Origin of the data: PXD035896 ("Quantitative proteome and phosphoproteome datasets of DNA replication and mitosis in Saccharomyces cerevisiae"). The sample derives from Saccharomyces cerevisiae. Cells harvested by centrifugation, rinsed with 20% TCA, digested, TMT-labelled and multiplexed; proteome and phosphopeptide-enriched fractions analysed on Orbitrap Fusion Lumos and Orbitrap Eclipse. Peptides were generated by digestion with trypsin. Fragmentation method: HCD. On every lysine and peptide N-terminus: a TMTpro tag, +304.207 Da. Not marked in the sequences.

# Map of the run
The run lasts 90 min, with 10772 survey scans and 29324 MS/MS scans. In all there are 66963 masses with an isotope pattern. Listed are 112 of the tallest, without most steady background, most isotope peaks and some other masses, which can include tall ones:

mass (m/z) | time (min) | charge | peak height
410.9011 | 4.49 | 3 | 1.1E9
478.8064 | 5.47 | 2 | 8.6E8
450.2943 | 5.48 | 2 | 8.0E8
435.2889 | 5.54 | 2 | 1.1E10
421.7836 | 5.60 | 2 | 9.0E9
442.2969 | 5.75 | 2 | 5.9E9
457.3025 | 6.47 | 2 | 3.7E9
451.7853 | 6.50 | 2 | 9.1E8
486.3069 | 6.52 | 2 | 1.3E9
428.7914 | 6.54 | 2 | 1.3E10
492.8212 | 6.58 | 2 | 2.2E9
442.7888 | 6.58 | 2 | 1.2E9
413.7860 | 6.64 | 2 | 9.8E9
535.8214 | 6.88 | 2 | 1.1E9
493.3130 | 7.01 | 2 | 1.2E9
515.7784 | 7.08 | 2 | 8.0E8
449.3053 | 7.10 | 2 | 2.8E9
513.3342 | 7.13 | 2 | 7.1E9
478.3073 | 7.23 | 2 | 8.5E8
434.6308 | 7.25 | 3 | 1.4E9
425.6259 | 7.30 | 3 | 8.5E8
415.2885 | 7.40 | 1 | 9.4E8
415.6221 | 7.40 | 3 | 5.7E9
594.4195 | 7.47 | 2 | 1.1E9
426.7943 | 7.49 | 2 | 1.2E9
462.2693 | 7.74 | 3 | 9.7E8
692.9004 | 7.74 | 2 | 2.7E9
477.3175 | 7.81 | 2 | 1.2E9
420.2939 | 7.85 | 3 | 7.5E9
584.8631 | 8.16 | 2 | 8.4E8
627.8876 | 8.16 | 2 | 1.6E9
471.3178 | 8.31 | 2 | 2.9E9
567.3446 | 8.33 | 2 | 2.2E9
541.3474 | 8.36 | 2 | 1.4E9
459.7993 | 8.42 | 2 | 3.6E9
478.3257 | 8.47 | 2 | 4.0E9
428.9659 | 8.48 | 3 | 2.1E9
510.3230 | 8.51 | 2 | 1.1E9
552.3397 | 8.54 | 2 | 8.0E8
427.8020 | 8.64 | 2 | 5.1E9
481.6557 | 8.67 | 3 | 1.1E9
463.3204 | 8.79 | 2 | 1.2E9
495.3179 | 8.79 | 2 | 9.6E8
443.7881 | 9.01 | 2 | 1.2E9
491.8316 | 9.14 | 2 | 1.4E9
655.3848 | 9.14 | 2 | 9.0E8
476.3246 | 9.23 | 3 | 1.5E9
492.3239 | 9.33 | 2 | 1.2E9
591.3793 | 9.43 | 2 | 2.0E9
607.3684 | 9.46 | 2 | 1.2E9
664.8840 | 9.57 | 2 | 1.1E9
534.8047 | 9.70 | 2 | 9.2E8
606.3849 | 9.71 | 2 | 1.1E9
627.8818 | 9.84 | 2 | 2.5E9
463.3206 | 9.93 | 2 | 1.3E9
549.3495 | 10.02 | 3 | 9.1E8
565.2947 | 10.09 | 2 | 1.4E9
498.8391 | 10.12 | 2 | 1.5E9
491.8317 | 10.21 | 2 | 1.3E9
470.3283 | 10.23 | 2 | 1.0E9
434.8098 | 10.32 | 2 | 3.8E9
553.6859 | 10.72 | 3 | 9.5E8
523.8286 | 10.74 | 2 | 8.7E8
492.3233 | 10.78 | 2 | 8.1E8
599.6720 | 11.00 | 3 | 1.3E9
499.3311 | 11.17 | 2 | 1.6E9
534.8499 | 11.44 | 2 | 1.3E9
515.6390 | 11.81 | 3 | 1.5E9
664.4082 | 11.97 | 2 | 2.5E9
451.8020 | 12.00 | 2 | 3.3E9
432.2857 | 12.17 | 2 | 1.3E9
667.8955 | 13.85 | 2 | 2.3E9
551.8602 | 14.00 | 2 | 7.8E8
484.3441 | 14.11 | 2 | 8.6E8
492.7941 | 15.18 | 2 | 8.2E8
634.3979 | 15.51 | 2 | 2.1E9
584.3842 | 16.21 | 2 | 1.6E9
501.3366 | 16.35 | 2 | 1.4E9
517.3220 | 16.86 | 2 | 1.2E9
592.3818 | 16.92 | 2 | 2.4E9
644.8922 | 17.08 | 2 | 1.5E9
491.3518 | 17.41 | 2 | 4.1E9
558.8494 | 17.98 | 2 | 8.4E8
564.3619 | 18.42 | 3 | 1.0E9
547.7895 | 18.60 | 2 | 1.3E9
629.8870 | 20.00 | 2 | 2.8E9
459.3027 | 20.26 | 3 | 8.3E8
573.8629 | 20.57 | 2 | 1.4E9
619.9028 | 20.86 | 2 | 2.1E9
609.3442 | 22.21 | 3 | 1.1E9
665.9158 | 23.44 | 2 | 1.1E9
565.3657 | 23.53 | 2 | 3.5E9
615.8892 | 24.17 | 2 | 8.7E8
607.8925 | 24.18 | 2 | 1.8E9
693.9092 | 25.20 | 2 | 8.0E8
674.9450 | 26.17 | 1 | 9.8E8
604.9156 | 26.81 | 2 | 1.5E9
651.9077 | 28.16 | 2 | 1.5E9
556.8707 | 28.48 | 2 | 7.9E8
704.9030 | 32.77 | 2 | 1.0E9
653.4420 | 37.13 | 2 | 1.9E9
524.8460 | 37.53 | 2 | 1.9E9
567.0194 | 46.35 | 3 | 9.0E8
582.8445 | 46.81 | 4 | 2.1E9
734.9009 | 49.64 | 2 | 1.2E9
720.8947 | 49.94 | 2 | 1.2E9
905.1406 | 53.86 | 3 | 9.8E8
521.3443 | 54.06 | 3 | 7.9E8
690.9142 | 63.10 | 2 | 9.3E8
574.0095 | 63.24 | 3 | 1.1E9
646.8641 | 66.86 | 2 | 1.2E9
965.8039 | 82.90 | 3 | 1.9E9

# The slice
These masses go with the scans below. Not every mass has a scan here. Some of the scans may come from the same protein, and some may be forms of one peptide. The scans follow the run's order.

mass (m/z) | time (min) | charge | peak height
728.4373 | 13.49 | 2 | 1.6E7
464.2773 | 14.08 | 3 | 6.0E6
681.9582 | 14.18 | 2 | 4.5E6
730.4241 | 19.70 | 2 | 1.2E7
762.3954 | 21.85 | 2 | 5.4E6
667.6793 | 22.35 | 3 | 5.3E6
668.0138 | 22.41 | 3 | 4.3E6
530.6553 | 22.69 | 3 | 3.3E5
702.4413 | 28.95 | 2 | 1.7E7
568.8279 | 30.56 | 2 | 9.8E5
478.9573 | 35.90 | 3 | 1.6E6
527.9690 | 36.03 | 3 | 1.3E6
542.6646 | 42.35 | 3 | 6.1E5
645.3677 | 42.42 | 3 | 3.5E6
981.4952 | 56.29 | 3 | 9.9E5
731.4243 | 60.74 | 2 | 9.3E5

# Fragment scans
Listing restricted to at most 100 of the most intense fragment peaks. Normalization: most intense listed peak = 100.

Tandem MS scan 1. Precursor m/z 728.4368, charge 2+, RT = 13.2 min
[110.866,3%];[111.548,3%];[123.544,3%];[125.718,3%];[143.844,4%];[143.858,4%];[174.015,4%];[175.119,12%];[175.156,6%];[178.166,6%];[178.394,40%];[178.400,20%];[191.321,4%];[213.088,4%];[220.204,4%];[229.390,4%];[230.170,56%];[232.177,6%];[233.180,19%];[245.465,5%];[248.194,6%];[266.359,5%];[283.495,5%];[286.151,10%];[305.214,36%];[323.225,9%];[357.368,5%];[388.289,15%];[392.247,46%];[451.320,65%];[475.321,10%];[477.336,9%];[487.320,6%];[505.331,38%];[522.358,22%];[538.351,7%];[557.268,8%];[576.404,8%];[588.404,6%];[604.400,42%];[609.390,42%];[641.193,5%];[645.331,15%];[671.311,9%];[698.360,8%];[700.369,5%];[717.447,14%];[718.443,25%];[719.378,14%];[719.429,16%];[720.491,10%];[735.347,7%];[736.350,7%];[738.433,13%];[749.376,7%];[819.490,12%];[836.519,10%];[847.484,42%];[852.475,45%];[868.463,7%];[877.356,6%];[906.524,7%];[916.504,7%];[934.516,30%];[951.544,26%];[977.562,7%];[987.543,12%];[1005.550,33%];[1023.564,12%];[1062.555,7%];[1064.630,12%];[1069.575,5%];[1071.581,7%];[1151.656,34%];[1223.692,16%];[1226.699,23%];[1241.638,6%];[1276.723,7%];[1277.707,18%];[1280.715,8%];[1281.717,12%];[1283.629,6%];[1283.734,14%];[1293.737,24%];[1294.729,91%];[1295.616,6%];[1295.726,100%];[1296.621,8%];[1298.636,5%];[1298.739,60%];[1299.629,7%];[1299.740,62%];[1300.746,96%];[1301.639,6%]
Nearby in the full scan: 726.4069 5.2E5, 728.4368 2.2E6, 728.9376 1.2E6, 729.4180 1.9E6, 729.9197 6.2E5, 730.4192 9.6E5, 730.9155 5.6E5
Likeliest peptide: SLVNESAK, high
Source protein: Myb-like DNA-binding protein BAS1 (BAS1, P22035)
Explained peaks:
451.320  y1
392.247  b1
852.475  y5
604.400  b3
609.390  y3
847.484  b5
505.331  b2
305.214  intact tag
1005.550  b7
934.516  b6
951.544  y6
718.443  b4
522.358  y2
719.429  prec-H2O++
738.433  y4
819.490  a5
987.543  b7-H2O
1064.630  y7
477.336  a2
576.404  a3
916.504  b6-H2O
906.524  a6
977.562  a7
487.320  b2-H2O

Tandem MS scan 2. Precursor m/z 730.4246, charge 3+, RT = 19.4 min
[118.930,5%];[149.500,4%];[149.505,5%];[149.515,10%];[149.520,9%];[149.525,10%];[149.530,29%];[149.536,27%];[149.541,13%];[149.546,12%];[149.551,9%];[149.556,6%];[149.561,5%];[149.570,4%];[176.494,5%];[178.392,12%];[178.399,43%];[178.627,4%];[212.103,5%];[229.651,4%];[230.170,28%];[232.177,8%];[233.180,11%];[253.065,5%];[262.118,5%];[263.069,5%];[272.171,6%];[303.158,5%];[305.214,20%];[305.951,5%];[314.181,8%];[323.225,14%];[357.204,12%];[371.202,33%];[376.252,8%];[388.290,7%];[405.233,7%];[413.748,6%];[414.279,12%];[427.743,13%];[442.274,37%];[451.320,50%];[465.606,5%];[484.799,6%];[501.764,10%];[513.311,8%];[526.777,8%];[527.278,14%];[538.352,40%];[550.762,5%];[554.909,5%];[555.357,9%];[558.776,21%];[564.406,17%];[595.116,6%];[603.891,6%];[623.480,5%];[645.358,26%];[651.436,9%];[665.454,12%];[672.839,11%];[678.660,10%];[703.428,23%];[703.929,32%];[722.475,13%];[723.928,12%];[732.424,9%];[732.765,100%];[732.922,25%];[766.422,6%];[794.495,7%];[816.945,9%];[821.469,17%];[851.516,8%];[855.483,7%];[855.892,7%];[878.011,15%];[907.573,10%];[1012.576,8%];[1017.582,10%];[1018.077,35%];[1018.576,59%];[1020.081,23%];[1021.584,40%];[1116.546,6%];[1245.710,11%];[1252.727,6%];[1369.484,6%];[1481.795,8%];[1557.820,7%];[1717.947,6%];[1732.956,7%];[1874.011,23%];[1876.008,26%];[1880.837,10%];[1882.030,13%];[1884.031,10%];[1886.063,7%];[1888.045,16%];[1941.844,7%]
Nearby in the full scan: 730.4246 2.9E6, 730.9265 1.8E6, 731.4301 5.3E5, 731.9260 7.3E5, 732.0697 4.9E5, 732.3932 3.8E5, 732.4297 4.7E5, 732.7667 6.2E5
Likeliest peptide: unidentified

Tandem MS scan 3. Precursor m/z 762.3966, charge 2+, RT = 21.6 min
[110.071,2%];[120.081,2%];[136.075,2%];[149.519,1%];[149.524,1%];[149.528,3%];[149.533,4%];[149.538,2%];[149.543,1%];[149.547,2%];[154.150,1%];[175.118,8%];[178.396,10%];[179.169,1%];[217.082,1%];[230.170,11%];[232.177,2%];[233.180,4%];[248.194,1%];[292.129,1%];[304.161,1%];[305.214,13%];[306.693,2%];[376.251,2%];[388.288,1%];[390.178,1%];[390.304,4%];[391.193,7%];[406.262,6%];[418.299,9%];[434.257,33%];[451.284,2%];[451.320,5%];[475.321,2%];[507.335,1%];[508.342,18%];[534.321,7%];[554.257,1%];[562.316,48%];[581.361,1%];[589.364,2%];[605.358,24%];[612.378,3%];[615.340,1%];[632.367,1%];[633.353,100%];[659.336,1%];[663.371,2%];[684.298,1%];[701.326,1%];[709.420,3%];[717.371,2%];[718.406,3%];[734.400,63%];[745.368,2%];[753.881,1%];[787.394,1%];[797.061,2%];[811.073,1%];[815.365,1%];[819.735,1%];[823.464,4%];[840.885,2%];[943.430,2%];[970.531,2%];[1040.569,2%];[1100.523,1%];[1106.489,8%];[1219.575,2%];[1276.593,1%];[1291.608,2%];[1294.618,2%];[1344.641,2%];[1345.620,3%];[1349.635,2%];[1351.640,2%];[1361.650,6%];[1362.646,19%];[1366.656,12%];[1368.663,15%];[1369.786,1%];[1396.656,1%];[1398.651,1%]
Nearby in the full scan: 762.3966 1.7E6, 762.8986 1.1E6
Likeliest peptide: IYQNFYSER, fairly high
Source protein: Transcriptional regulatory protein SDS3 (SDS3, P40505)
Explained peaks:
305.214  intact tag
418.299  b1
175.118  y1
1106.489  y8
391.193  y3
390.304  a1
823.464  b4
709.420  b3
120.081  Imm-F
970.531  b5
136.075  Imm-Y
943.430  y7
581.361  b2
815.365  y6
304.161  y2
753.881  prec-NH3++
554.257  y4
701.326  y5
684.298  y5-NH3

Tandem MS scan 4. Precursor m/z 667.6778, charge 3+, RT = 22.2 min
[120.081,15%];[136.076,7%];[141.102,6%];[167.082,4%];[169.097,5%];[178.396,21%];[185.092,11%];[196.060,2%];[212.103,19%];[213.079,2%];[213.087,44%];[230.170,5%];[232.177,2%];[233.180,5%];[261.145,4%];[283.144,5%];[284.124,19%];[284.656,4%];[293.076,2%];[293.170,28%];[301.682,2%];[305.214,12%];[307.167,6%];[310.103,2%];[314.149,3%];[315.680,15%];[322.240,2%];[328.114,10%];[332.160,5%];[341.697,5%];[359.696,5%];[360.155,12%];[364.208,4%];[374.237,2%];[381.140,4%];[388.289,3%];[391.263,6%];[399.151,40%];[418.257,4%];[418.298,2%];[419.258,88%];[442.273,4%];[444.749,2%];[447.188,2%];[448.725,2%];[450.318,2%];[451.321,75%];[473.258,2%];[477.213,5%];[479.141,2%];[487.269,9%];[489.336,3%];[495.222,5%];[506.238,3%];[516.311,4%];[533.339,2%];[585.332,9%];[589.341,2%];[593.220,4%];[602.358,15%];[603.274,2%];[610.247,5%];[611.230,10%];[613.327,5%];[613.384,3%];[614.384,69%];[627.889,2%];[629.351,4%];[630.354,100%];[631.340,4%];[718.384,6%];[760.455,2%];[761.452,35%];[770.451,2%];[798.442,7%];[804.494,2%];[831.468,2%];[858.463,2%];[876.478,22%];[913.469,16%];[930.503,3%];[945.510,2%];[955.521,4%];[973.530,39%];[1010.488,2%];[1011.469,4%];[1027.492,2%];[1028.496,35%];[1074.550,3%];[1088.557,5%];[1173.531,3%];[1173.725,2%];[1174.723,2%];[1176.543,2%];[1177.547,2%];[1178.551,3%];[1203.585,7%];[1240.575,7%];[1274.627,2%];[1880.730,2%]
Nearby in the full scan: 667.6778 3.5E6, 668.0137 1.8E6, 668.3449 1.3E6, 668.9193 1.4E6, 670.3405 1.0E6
Likeliest peptide: NPNPADDPDFYK, high
Source protein: Carboxypeptidase S (CPS1, P27614)
Explained peaks:
630.354  b3
419.258  b1
451.321  y1
614.384  y2
213.087  int(DP)
399.151  int(PADD)
973.530  y5
1028.496  b7
761.452  y3
876.478  y4
212.103  int(PN)
284.124  int(PAD)
913.469  b6
120.081  Imm-F
602.358  a3
360.155  int(PDF)
305.214  intact tag
185.092  int(DP-CO)
328.114  int(DDP)
611.230  int(PADDPD)
487.269  y5++
136.076  Imm-Y
798.442  b5
1203.585  y7
1240.575  b9
141.102  int(PA-CO)
391.263  a1
495.222  int(PNPAD)
169.097  int(PA)
1088.557  y6
613.327  b3-NH3
610.247  int(PNPADD)
1011.469  b7-NH3
955.521  y5-H2O
516.311  b2
1274.627  y8
858.463  y4-H2O
770.451  a5
1010.488  b7-H2O

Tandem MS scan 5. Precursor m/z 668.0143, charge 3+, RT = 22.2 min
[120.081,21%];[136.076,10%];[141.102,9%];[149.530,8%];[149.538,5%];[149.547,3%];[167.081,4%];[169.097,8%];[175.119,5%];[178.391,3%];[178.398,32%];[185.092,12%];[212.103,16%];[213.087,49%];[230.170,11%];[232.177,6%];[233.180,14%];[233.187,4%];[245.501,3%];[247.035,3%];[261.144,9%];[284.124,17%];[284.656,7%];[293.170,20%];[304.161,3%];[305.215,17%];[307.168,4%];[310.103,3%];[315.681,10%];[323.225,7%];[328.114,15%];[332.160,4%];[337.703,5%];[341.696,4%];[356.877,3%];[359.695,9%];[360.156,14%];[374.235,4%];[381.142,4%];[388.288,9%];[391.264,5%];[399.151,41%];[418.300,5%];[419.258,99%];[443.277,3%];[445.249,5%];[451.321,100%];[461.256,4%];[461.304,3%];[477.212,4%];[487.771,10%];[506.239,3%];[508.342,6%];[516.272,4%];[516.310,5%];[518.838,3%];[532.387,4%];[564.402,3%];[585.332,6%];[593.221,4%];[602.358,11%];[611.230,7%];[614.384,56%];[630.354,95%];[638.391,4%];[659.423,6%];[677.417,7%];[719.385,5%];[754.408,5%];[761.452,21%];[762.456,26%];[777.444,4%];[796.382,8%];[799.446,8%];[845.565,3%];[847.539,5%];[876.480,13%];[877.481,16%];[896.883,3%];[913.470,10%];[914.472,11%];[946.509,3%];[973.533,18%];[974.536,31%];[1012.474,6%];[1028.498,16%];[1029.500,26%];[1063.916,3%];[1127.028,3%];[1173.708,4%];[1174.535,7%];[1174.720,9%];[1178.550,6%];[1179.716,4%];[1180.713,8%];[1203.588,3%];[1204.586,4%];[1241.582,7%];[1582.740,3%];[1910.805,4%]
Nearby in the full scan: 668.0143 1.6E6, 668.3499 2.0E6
Likeliest peptide: NPNPADDPDFYK at M+1, high
Source protein: Carboxypeptidase S (CPS1, P27614)
Explained peaks:
451.321  y1
419.258  b1
630.354  b3
614.384  y2
213.087  int(DP)
399.151  int(PADD)
974.536  y5 isotope
1029.500  b7 isotope
762.456  y3 isotope
761.452  y3
120.081  Imm-F
973.533  y5
284.124  int(PAD)
305.215  intact tag
1028.498  b7
212.103  int(PN)
877.481  y4 isotope
328.114  int(DDP)
360.156  int(PDF)
876.480  y4
185.092  int(DP-CO)
602.358  a3
914.472  b6 isotope
136.076  Imm-Y
913.470  b6
141.102  int(PA-CO)
169.097  int(PA)
611.230  int(PADDPD)
391.264  a1
516.310  b2
1204.586  y7 isotope
1203.588  y7

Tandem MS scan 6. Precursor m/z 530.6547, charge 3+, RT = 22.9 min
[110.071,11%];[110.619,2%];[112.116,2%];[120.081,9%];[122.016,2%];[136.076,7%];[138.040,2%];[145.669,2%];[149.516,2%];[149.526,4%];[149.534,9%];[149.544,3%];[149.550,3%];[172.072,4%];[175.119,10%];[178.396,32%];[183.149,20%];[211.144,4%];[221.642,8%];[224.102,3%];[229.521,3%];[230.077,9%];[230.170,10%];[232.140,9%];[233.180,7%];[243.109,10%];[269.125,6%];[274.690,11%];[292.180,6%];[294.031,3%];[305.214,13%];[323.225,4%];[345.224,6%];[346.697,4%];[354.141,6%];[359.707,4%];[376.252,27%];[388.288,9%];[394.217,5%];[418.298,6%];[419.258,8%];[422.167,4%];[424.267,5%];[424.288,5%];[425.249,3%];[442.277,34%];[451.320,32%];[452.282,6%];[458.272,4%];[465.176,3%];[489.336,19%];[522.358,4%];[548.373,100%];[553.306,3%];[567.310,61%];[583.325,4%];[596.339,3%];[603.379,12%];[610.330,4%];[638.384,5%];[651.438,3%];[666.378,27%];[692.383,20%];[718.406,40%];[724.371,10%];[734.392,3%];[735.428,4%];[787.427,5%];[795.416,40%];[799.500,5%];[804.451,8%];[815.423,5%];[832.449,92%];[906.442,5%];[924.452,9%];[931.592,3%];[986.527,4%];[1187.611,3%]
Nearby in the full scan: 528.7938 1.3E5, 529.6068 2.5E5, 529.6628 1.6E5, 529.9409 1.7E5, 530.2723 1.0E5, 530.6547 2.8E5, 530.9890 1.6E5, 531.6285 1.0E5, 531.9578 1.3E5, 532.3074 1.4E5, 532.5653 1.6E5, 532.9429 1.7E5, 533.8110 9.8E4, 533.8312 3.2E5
Likeliest peptide: ALNDNPIPK, fairly high
Source protein: E3 SUMO-protein ligase MMS21 (MMS21, P38632)
Explained peaks:
548.373  y2
832.449  b5
718.406  b4
451.320  y1
376.252  b1
489.336  b2
305.214  intact tag
603.379  b3
274.690  y2++
804.451  a5
815.423  b5-NH3

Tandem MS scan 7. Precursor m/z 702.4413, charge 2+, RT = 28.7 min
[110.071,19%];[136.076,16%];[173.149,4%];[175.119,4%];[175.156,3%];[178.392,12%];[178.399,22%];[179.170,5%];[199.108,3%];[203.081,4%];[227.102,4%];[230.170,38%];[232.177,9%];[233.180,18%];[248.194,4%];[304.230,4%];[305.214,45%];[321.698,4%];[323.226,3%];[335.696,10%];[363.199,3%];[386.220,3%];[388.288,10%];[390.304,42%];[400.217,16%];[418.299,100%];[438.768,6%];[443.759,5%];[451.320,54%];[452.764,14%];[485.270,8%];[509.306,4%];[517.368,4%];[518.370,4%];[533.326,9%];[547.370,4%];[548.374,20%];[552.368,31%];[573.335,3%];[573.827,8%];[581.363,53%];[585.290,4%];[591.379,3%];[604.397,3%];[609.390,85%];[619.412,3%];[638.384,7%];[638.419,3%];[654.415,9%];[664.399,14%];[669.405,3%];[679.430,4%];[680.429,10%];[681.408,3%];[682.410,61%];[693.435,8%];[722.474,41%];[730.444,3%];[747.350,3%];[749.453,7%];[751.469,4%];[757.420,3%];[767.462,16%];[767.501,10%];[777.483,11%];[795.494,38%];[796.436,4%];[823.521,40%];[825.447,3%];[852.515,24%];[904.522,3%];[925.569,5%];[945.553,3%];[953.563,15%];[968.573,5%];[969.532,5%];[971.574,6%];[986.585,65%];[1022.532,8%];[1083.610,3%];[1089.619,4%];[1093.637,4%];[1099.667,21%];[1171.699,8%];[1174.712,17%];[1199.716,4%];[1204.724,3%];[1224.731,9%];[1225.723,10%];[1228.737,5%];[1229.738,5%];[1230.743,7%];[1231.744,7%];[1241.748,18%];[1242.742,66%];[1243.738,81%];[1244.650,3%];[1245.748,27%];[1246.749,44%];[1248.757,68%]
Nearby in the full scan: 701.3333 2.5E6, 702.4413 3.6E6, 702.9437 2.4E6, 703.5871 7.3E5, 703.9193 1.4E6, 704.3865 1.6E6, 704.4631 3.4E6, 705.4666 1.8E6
Likeliest peptide: LYTLGTK, high
Source protein: Ribosome-associated complex subunit SSZ1 (SSZ1, P38788)
Explained peaks:
418.299  b1
609.390  y3
986.585  y6
682.410  b3
451.320  y1
581.363  b2
305.214  intact tag
390.304  a1
722.474  y4
823.521  y5
795.494  b4
552.368  y2
852.515  b5
136.076  Imm-Y
953.563  b6
664.399  b3-H2O
777.483  b4-H2O
767.501  a4
654.415  a3
693.435  prec-H2O++
925.569  a6
968.573  y6-H2O
591.379  y3-H2O
Likely interfering peptide: LDHELGIPEDETK, 3+, precursor 702.05. Ions: b2 533.326, y3 681.408, y4 796.436, b6 969.532, y6 1022.532

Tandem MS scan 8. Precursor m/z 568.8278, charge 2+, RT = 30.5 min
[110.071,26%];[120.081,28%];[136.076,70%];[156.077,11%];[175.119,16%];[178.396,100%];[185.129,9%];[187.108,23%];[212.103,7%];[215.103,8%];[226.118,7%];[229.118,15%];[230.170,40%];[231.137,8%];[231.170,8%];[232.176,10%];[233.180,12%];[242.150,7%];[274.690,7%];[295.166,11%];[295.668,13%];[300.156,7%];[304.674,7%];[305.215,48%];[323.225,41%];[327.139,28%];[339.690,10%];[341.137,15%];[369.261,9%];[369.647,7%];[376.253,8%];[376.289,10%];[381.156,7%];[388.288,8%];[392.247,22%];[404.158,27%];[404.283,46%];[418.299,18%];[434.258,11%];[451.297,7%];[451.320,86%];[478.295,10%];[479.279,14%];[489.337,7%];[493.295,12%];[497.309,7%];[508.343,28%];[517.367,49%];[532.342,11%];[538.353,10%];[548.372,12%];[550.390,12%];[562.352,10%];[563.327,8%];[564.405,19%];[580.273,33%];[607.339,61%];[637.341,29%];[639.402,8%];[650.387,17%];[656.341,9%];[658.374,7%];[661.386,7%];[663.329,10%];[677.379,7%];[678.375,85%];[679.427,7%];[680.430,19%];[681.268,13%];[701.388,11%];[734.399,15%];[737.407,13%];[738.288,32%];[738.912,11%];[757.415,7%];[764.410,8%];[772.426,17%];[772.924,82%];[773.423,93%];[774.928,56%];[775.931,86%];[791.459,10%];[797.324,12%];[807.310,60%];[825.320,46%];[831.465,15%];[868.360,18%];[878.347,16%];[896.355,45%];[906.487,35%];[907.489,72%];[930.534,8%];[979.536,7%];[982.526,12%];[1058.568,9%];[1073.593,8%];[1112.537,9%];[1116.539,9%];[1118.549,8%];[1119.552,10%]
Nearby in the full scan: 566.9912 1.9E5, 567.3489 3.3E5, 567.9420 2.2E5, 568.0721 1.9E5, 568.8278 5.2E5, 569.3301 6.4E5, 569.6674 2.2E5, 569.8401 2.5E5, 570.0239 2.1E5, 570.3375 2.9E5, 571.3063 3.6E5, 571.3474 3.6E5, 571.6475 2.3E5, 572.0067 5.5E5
Likeliest peptide: SSQAIDVL, low
Source protein: E3 SUMO-protein ligase MMS21 (MMS21, P38632), if the peptide is right
Explained peaks:
678.375  b4
607.339  b3
305.215  intact tag
906.487  b6
392.247  b1
479.279  b2
791.459  b5
231.170  y2
658.374  y6

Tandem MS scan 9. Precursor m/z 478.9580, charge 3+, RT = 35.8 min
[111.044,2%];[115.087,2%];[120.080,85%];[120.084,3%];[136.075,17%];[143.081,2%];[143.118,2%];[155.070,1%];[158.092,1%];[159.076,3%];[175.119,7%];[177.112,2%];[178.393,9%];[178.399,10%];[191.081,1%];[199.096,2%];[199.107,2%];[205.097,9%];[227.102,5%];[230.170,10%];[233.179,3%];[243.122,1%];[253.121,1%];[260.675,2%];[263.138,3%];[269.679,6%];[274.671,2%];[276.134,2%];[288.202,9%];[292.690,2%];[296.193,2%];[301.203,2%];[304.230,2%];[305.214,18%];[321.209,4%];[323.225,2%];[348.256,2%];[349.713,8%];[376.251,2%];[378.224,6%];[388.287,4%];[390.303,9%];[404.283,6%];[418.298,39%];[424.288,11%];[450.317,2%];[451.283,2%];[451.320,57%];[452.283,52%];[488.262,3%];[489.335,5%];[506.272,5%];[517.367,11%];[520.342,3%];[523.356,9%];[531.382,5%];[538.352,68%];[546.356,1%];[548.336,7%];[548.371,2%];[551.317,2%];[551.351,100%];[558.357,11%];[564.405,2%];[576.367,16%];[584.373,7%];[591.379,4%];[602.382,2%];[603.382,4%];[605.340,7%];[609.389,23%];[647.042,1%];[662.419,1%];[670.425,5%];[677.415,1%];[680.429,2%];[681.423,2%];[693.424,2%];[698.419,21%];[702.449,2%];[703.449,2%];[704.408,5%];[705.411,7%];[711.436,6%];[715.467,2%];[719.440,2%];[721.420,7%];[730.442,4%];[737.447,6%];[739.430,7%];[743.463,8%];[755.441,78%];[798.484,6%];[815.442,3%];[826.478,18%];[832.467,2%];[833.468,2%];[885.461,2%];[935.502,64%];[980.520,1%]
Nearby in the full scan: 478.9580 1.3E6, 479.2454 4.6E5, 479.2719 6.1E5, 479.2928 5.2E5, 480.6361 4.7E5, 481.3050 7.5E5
Likeliest peptide: FVFGAASK, high
Source protein: Ran-specific GTPase-activating protein 2 (YRB2, P40517)
Explained peaks:
551.351  b2
120.080  Imm-F
755.441  b4
538.352  y2
451.320  y1
452.283  b1
609.389  y3
698.419  b3
305.214  intact tag
826.478  b5
424.288  a1
523.356  a2
205.097  int(FG)
737.447  y5
798.484  a5
269.679  y2++
670.425  a3
591.379  y3-H2O
520.342  y2-H2O
159.076  int(AS)
680.429  y4
143.081  int(AA)
296.193  y3-H2O++
115.087  int(AA-CO)
719.440  y5-H2O
260.675  y2-H2O++
276.134  int(FGA)
662.419  y4-H2O

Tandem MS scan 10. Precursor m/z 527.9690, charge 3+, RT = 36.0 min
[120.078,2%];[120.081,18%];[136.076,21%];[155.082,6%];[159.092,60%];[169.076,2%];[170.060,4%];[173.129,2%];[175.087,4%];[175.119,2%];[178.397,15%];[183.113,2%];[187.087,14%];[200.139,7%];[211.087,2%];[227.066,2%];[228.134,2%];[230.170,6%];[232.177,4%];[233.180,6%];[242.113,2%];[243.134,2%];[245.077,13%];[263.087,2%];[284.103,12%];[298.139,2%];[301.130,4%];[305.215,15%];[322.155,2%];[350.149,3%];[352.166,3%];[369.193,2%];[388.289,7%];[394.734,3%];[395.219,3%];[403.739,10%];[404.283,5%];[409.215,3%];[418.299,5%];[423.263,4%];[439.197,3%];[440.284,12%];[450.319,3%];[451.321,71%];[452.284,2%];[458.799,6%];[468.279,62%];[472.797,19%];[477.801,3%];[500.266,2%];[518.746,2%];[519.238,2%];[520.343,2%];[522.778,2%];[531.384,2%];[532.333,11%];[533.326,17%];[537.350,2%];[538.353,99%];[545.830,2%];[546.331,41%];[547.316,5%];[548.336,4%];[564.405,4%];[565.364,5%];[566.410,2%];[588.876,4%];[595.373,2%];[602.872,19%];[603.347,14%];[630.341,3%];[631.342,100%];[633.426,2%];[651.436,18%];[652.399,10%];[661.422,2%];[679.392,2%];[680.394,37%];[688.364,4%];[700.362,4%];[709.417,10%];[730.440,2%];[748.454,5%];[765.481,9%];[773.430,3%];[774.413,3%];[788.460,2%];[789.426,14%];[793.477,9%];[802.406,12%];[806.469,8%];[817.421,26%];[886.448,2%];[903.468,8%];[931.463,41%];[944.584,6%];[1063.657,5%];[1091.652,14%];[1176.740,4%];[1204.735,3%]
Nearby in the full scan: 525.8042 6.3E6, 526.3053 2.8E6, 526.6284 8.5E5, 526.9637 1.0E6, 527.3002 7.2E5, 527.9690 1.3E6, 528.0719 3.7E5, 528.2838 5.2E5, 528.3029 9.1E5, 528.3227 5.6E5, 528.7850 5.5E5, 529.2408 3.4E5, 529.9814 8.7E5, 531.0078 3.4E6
Likeliest peptide: YYWNLSK, high
Source protein: Carboxypeptidase S (CPS1, P27614)
Explained peaks:
631.342  b2
538.353  y2
451.321  y1
468.279  b1
159.092  Imm-W
931.463  b4
817.421  b3
136.076  Imm-Y
651.436  y3
305.215  intact tag
789.426  a3
603.347  a2
440.284  a1
765.481  y4
903.468  a4
200.139  int(NL-CO)
748.454  y4-NH3
301.130  int(WN)
350.149  int(YW)
633.426  y3-H2O
322.155  int(YW-CO)
228.134  int(NL)
520.343  y2-H2O

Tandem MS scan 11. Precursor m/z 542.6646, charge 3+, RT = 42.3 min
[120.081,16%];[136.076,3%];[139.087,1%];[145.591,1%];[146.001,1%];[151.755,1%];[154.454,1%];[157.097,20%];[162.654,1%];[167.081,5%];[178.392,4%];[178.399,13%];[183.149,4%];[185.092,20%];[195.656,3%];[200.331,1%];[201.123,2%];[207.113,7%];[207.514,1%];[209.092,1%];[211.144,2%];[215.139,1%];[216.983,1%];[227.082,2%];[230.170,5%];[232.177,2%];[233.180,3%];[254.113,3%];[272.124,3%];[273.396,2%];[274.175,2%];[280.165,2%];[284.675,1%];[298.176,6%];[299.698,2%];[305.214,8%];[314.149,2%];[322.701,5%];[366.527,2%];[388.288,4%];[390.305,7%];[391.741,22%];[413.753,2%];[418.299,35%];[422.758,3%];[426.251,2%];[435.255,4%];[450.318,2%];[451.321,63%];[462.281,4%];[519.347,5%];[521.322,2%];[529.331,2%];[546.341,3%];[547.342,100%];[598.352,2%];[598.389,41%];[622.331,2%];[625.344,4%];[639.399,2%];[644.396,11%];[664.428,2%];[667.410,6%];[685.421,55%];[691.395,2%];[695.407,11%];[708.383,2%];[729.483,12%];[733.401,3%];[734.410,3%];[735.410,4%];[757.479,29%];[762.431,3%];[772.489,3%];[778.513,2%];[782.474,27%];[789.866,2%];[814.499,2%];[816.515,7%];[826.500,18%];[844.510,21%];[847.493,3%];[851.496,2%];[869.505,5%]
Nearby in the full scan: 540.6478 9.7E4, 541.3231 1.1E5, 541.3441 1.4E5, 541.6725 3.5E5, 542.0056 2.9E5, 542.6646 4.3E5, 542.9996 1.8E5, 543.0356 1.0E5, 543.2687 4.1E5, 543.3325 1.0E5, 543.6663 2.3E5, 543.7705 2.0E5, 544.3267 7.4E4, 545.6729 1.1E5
Likeliest peptide: IEPLSPSFK, high
Source protein: Carboxypeptidase S (CPS1, P27614)
Explained peaks:
547.342  b2
451.321  y1
685.421  y3
598.389  y2
418.299  b1
757.479  b4
782.474  y4
391.741  y4++
844.510  b5
185.092  int(SP)
157.097  int(SP-CO)
826.500  b5-H2O
120.081  Imm-F
729.483  a4
644.396  b3
305.214  intact tag
816.515  a5
390.305  a1
298.176  int(PLS)
667.410  y3-H2O
519.347  a2
167.081  int(SP-H2O)
869.505  y5
183.149  int(PL-CO)
435.255  y5++
272.124  int(SPS)
254.113  int(SPS-H2O)
529.331  b2-H2O
299.698  y2++
211.144  int(PL)
201.123  int(LS)
280.165  int(PLS-H2O)
851.496  y5-H2O
426.251  y5-H2O++

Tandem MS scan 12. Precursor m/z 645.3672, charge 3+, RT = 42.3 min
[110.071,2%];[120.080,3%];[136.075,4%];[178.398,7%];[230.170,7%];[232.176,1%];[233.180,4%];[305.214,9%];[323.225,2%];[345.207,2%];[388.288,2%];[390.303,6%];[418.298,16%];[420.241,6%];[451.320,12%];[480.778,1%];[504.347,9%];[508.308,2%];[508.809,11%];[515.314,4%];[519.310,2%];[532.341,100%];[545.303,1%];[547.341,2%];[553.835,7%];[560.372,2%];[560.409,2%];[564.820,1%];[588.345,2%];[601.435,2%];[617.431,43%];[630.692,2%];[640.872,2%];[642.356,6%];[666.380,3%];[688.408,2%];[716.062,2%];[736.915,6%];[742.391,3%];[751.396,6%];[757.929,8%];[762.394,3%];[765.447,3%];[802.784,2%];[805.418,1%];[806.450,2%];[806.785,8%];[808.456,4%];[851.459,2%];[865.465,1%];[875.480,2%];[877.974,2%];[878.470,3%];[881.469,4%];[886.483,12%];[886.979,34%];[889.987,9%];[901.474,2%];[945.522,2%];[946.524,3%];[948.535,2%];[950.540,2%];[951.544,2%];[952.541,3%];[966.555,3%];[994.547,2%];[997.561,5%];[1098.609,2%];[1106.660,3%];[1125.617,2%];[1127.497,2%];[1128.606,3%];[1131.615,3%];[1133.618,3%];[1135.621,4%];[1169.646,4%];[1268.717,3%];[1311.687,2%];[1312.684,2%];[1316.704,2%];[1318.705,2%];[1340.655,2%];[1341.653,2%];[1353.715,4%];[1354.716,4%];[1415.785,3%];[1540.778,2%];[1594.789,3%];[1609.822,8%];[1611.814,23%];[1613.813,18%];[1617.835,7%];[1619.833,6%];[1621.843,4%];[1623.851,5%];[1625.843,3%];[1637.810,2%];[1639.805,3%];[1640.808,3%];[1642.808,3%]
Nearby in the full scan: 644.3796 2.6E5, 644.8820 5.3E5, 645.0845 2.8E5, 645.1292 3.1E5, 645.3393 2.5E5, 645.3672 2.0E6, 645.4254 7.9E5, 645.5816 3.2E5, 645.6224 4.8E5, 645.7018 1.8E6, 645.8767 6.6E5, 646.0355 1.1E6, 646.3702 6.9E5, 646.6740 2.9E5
Likeliest peptide: DVFVATPINAEK with a sodium ion in place of a proton (+21.982 Da); the site is not settled, low
Source protein: Carboxypeptidase S (CPS1, P27614), if the peptide is right
Explained peaks:
451.320  y1
305.214  intact tag
757.929  y11++
420.241  b1
997.561  y6
1169.646  y8
1268.717  y9
120.080  Imm-F
765.447  b4
1415.785  y10
666.380  b3
519.310  b2
1098.609  y7

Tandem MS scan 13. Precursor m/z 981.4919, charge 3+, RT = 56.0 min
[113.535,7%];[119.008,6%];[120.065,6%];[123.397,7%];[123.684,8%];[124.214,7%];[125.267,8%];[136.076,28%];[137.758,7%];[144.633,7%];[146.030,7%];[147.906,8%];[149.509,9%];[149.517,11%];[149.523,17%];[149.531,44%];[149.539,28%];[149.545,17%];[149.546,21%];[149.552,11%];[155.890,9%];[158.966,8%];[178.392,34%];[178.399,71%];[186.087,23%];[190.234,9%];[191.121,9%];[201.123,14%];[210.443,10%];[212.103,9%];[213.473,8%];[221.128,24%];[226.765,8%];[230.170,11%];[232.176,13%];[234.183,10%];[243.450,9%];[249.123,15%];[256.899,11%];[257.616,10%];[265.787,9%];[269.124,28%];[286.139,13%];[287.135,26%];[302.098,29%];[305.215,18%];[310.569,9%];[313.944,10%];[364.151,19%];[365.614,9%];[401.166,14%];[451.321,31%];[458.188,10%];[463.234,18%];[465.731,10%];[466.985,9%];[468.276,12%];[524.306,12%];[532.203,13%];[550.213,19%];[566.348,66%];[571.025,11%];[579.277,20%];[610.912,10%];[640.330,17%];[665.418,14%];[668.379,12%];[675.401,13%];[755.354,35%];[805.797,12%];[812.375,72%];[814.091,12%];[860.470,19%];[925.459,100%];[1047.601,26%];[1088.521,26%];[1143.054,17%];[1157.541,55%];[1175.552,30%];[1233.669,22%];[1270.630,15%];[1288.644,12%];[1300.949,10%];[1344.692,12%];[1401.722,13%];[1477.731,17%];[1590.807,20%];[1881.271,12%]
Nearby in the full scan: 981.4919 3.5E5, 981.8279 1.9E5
Likeliest peptide: YGDDGIYSIIDEGEGIM[+15.9949]EVDK, high
Source protein: Carboxypeptidase S (CPS1, P27614)
Explained peaks:
925.459  b6
812.375  b5
566.348  y2
1157.541  b8-H2O
755.354  b4
451.321  y1
1175.552  b8
302.098  int(DEG)
136.076  Imm-Y
1088.521  b7
1047.601  y7-CH4SO
1233.669  y9-CH4SO
305.215  intact tag
1143.054  y18-H2O++
1477.731  y11-CH4SO
640.330  b3
1270.630  b9-H2O
401.166  int(DDGI)
665.418  y3
1401.722  b10
286.139  int(DGI)
468.276  b1
1288.644  b9

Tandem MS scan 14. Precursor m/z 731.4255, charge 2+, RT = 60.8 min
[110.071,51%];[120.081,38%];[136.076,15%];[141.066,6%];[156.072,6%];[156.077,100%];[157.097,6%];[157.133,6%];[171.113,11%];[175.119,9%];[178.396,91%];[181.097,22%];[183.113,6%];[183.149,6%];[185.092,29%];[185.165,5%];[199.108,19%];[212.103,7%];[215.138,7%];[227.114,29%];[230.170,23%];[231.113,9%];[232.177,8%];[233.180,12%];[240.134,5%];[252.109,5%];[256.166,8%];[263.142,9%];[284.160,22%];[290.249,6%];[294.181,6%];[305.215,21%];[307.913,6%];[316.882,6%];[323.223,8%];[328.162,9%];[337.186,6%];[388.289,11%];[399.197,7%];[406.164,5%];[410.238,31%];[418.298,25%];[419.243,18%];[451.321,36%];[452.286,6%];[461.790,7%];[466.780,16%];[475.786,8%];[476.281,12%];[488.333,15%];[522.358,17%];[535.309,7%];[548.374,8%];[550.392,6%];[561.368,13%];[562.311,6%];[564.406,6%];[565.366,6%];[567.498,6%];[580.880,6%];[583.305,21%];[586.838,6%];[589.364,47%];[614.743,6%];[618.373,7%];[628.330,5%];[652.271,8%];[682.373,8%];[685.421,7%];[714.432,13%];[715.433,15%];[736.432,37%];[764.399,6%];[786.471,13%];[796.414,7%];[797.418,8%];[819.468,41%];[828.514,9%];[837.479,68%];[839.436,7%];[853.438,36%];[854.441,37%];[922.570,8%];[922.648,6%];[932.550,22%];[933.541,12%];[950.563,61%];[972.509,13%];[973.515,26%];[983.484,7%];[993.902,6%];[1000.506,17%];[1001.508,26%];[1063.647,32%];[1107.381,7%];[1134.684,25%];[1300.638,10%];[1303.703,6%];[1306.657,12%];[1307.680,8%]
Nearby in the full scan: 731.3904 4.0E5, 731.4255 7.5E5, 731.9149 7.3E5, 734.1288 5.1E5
Likeliest peptide: NGIFTILATAH, high
Source protein: Ribosome-associated complex subunit SSZ1 (SSZ1, P38788)
Explained peaks:
156.077  y1
837.479  b5
950.563  b6
110.071  Imm-H
589.364  b3
819.468  b5-H2O
120.081  Imm-F
736.432  b4
1063.647  b7
227.114  y2
1134.684  b8
932.550  b6-H2O
305.215  intact tag
561.368  a3
476.281  b2
933.541  b6-NH3
328.162  y3
922.570  a6
399.197  y4

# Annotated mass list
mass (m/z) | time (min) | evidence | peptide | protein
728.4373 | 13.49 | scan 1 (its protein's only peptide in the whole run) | SLVNESAK | BAS1 (rests on one peptide)
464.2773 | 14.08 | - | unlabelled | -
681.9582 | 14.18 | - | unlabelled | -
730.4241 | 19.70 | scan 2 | unlabelled | -
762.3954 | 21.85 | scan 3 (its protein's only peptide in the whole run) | IYQNFYSER | SDS3 (rests on one peptide)
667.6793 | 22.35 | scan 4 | NPNPADDPDFYK | CPS1
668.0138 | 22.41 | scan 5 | NPNPADDPDFYK at M+1 | CPS1
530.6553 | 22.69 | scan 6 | ALNDNPIPK | MMS21
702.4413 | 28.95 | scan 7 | LYTLGTK | SSZ1
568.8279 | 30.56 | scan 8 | SSQAIDVL (uncertain) | MMS21, if the peptide is right
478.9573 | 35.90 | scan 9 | FVFGAASK | YRB2
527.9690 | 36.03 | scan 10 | YYWNLSK | CPS1
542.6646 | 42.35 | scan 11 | IEPLSPSFK | CPS1
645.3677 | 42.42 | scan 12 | DVFVATPINAEK and a sodium ion in place of a proton (+21.982 Da), position not fixed by the fragments (only a guess) | CPS1, if the peptide is right
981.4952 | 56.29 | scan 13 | YGDDGIYSIIDEGEGIM[+15.9949]EVDK | CPS1
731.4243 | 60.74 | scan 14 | NGIFTILATAH | SSZ1

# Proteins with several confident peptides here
- Scans 4, 5, 10, 11 and 13: 4 peptides of Carboxypeptidase S (CPS1, P27614). These scans cover residues 66-74, 108-119, 258-278 and 522-528 of its 576 residues. Scan 12 may belong here too.
- Scans 7 and 14: 2 peptides of Ribosome-associated complex subunit SSZ1 (SSZ1, P38788). These scans cover residues 213-223 and 491-497 of its 538 residues.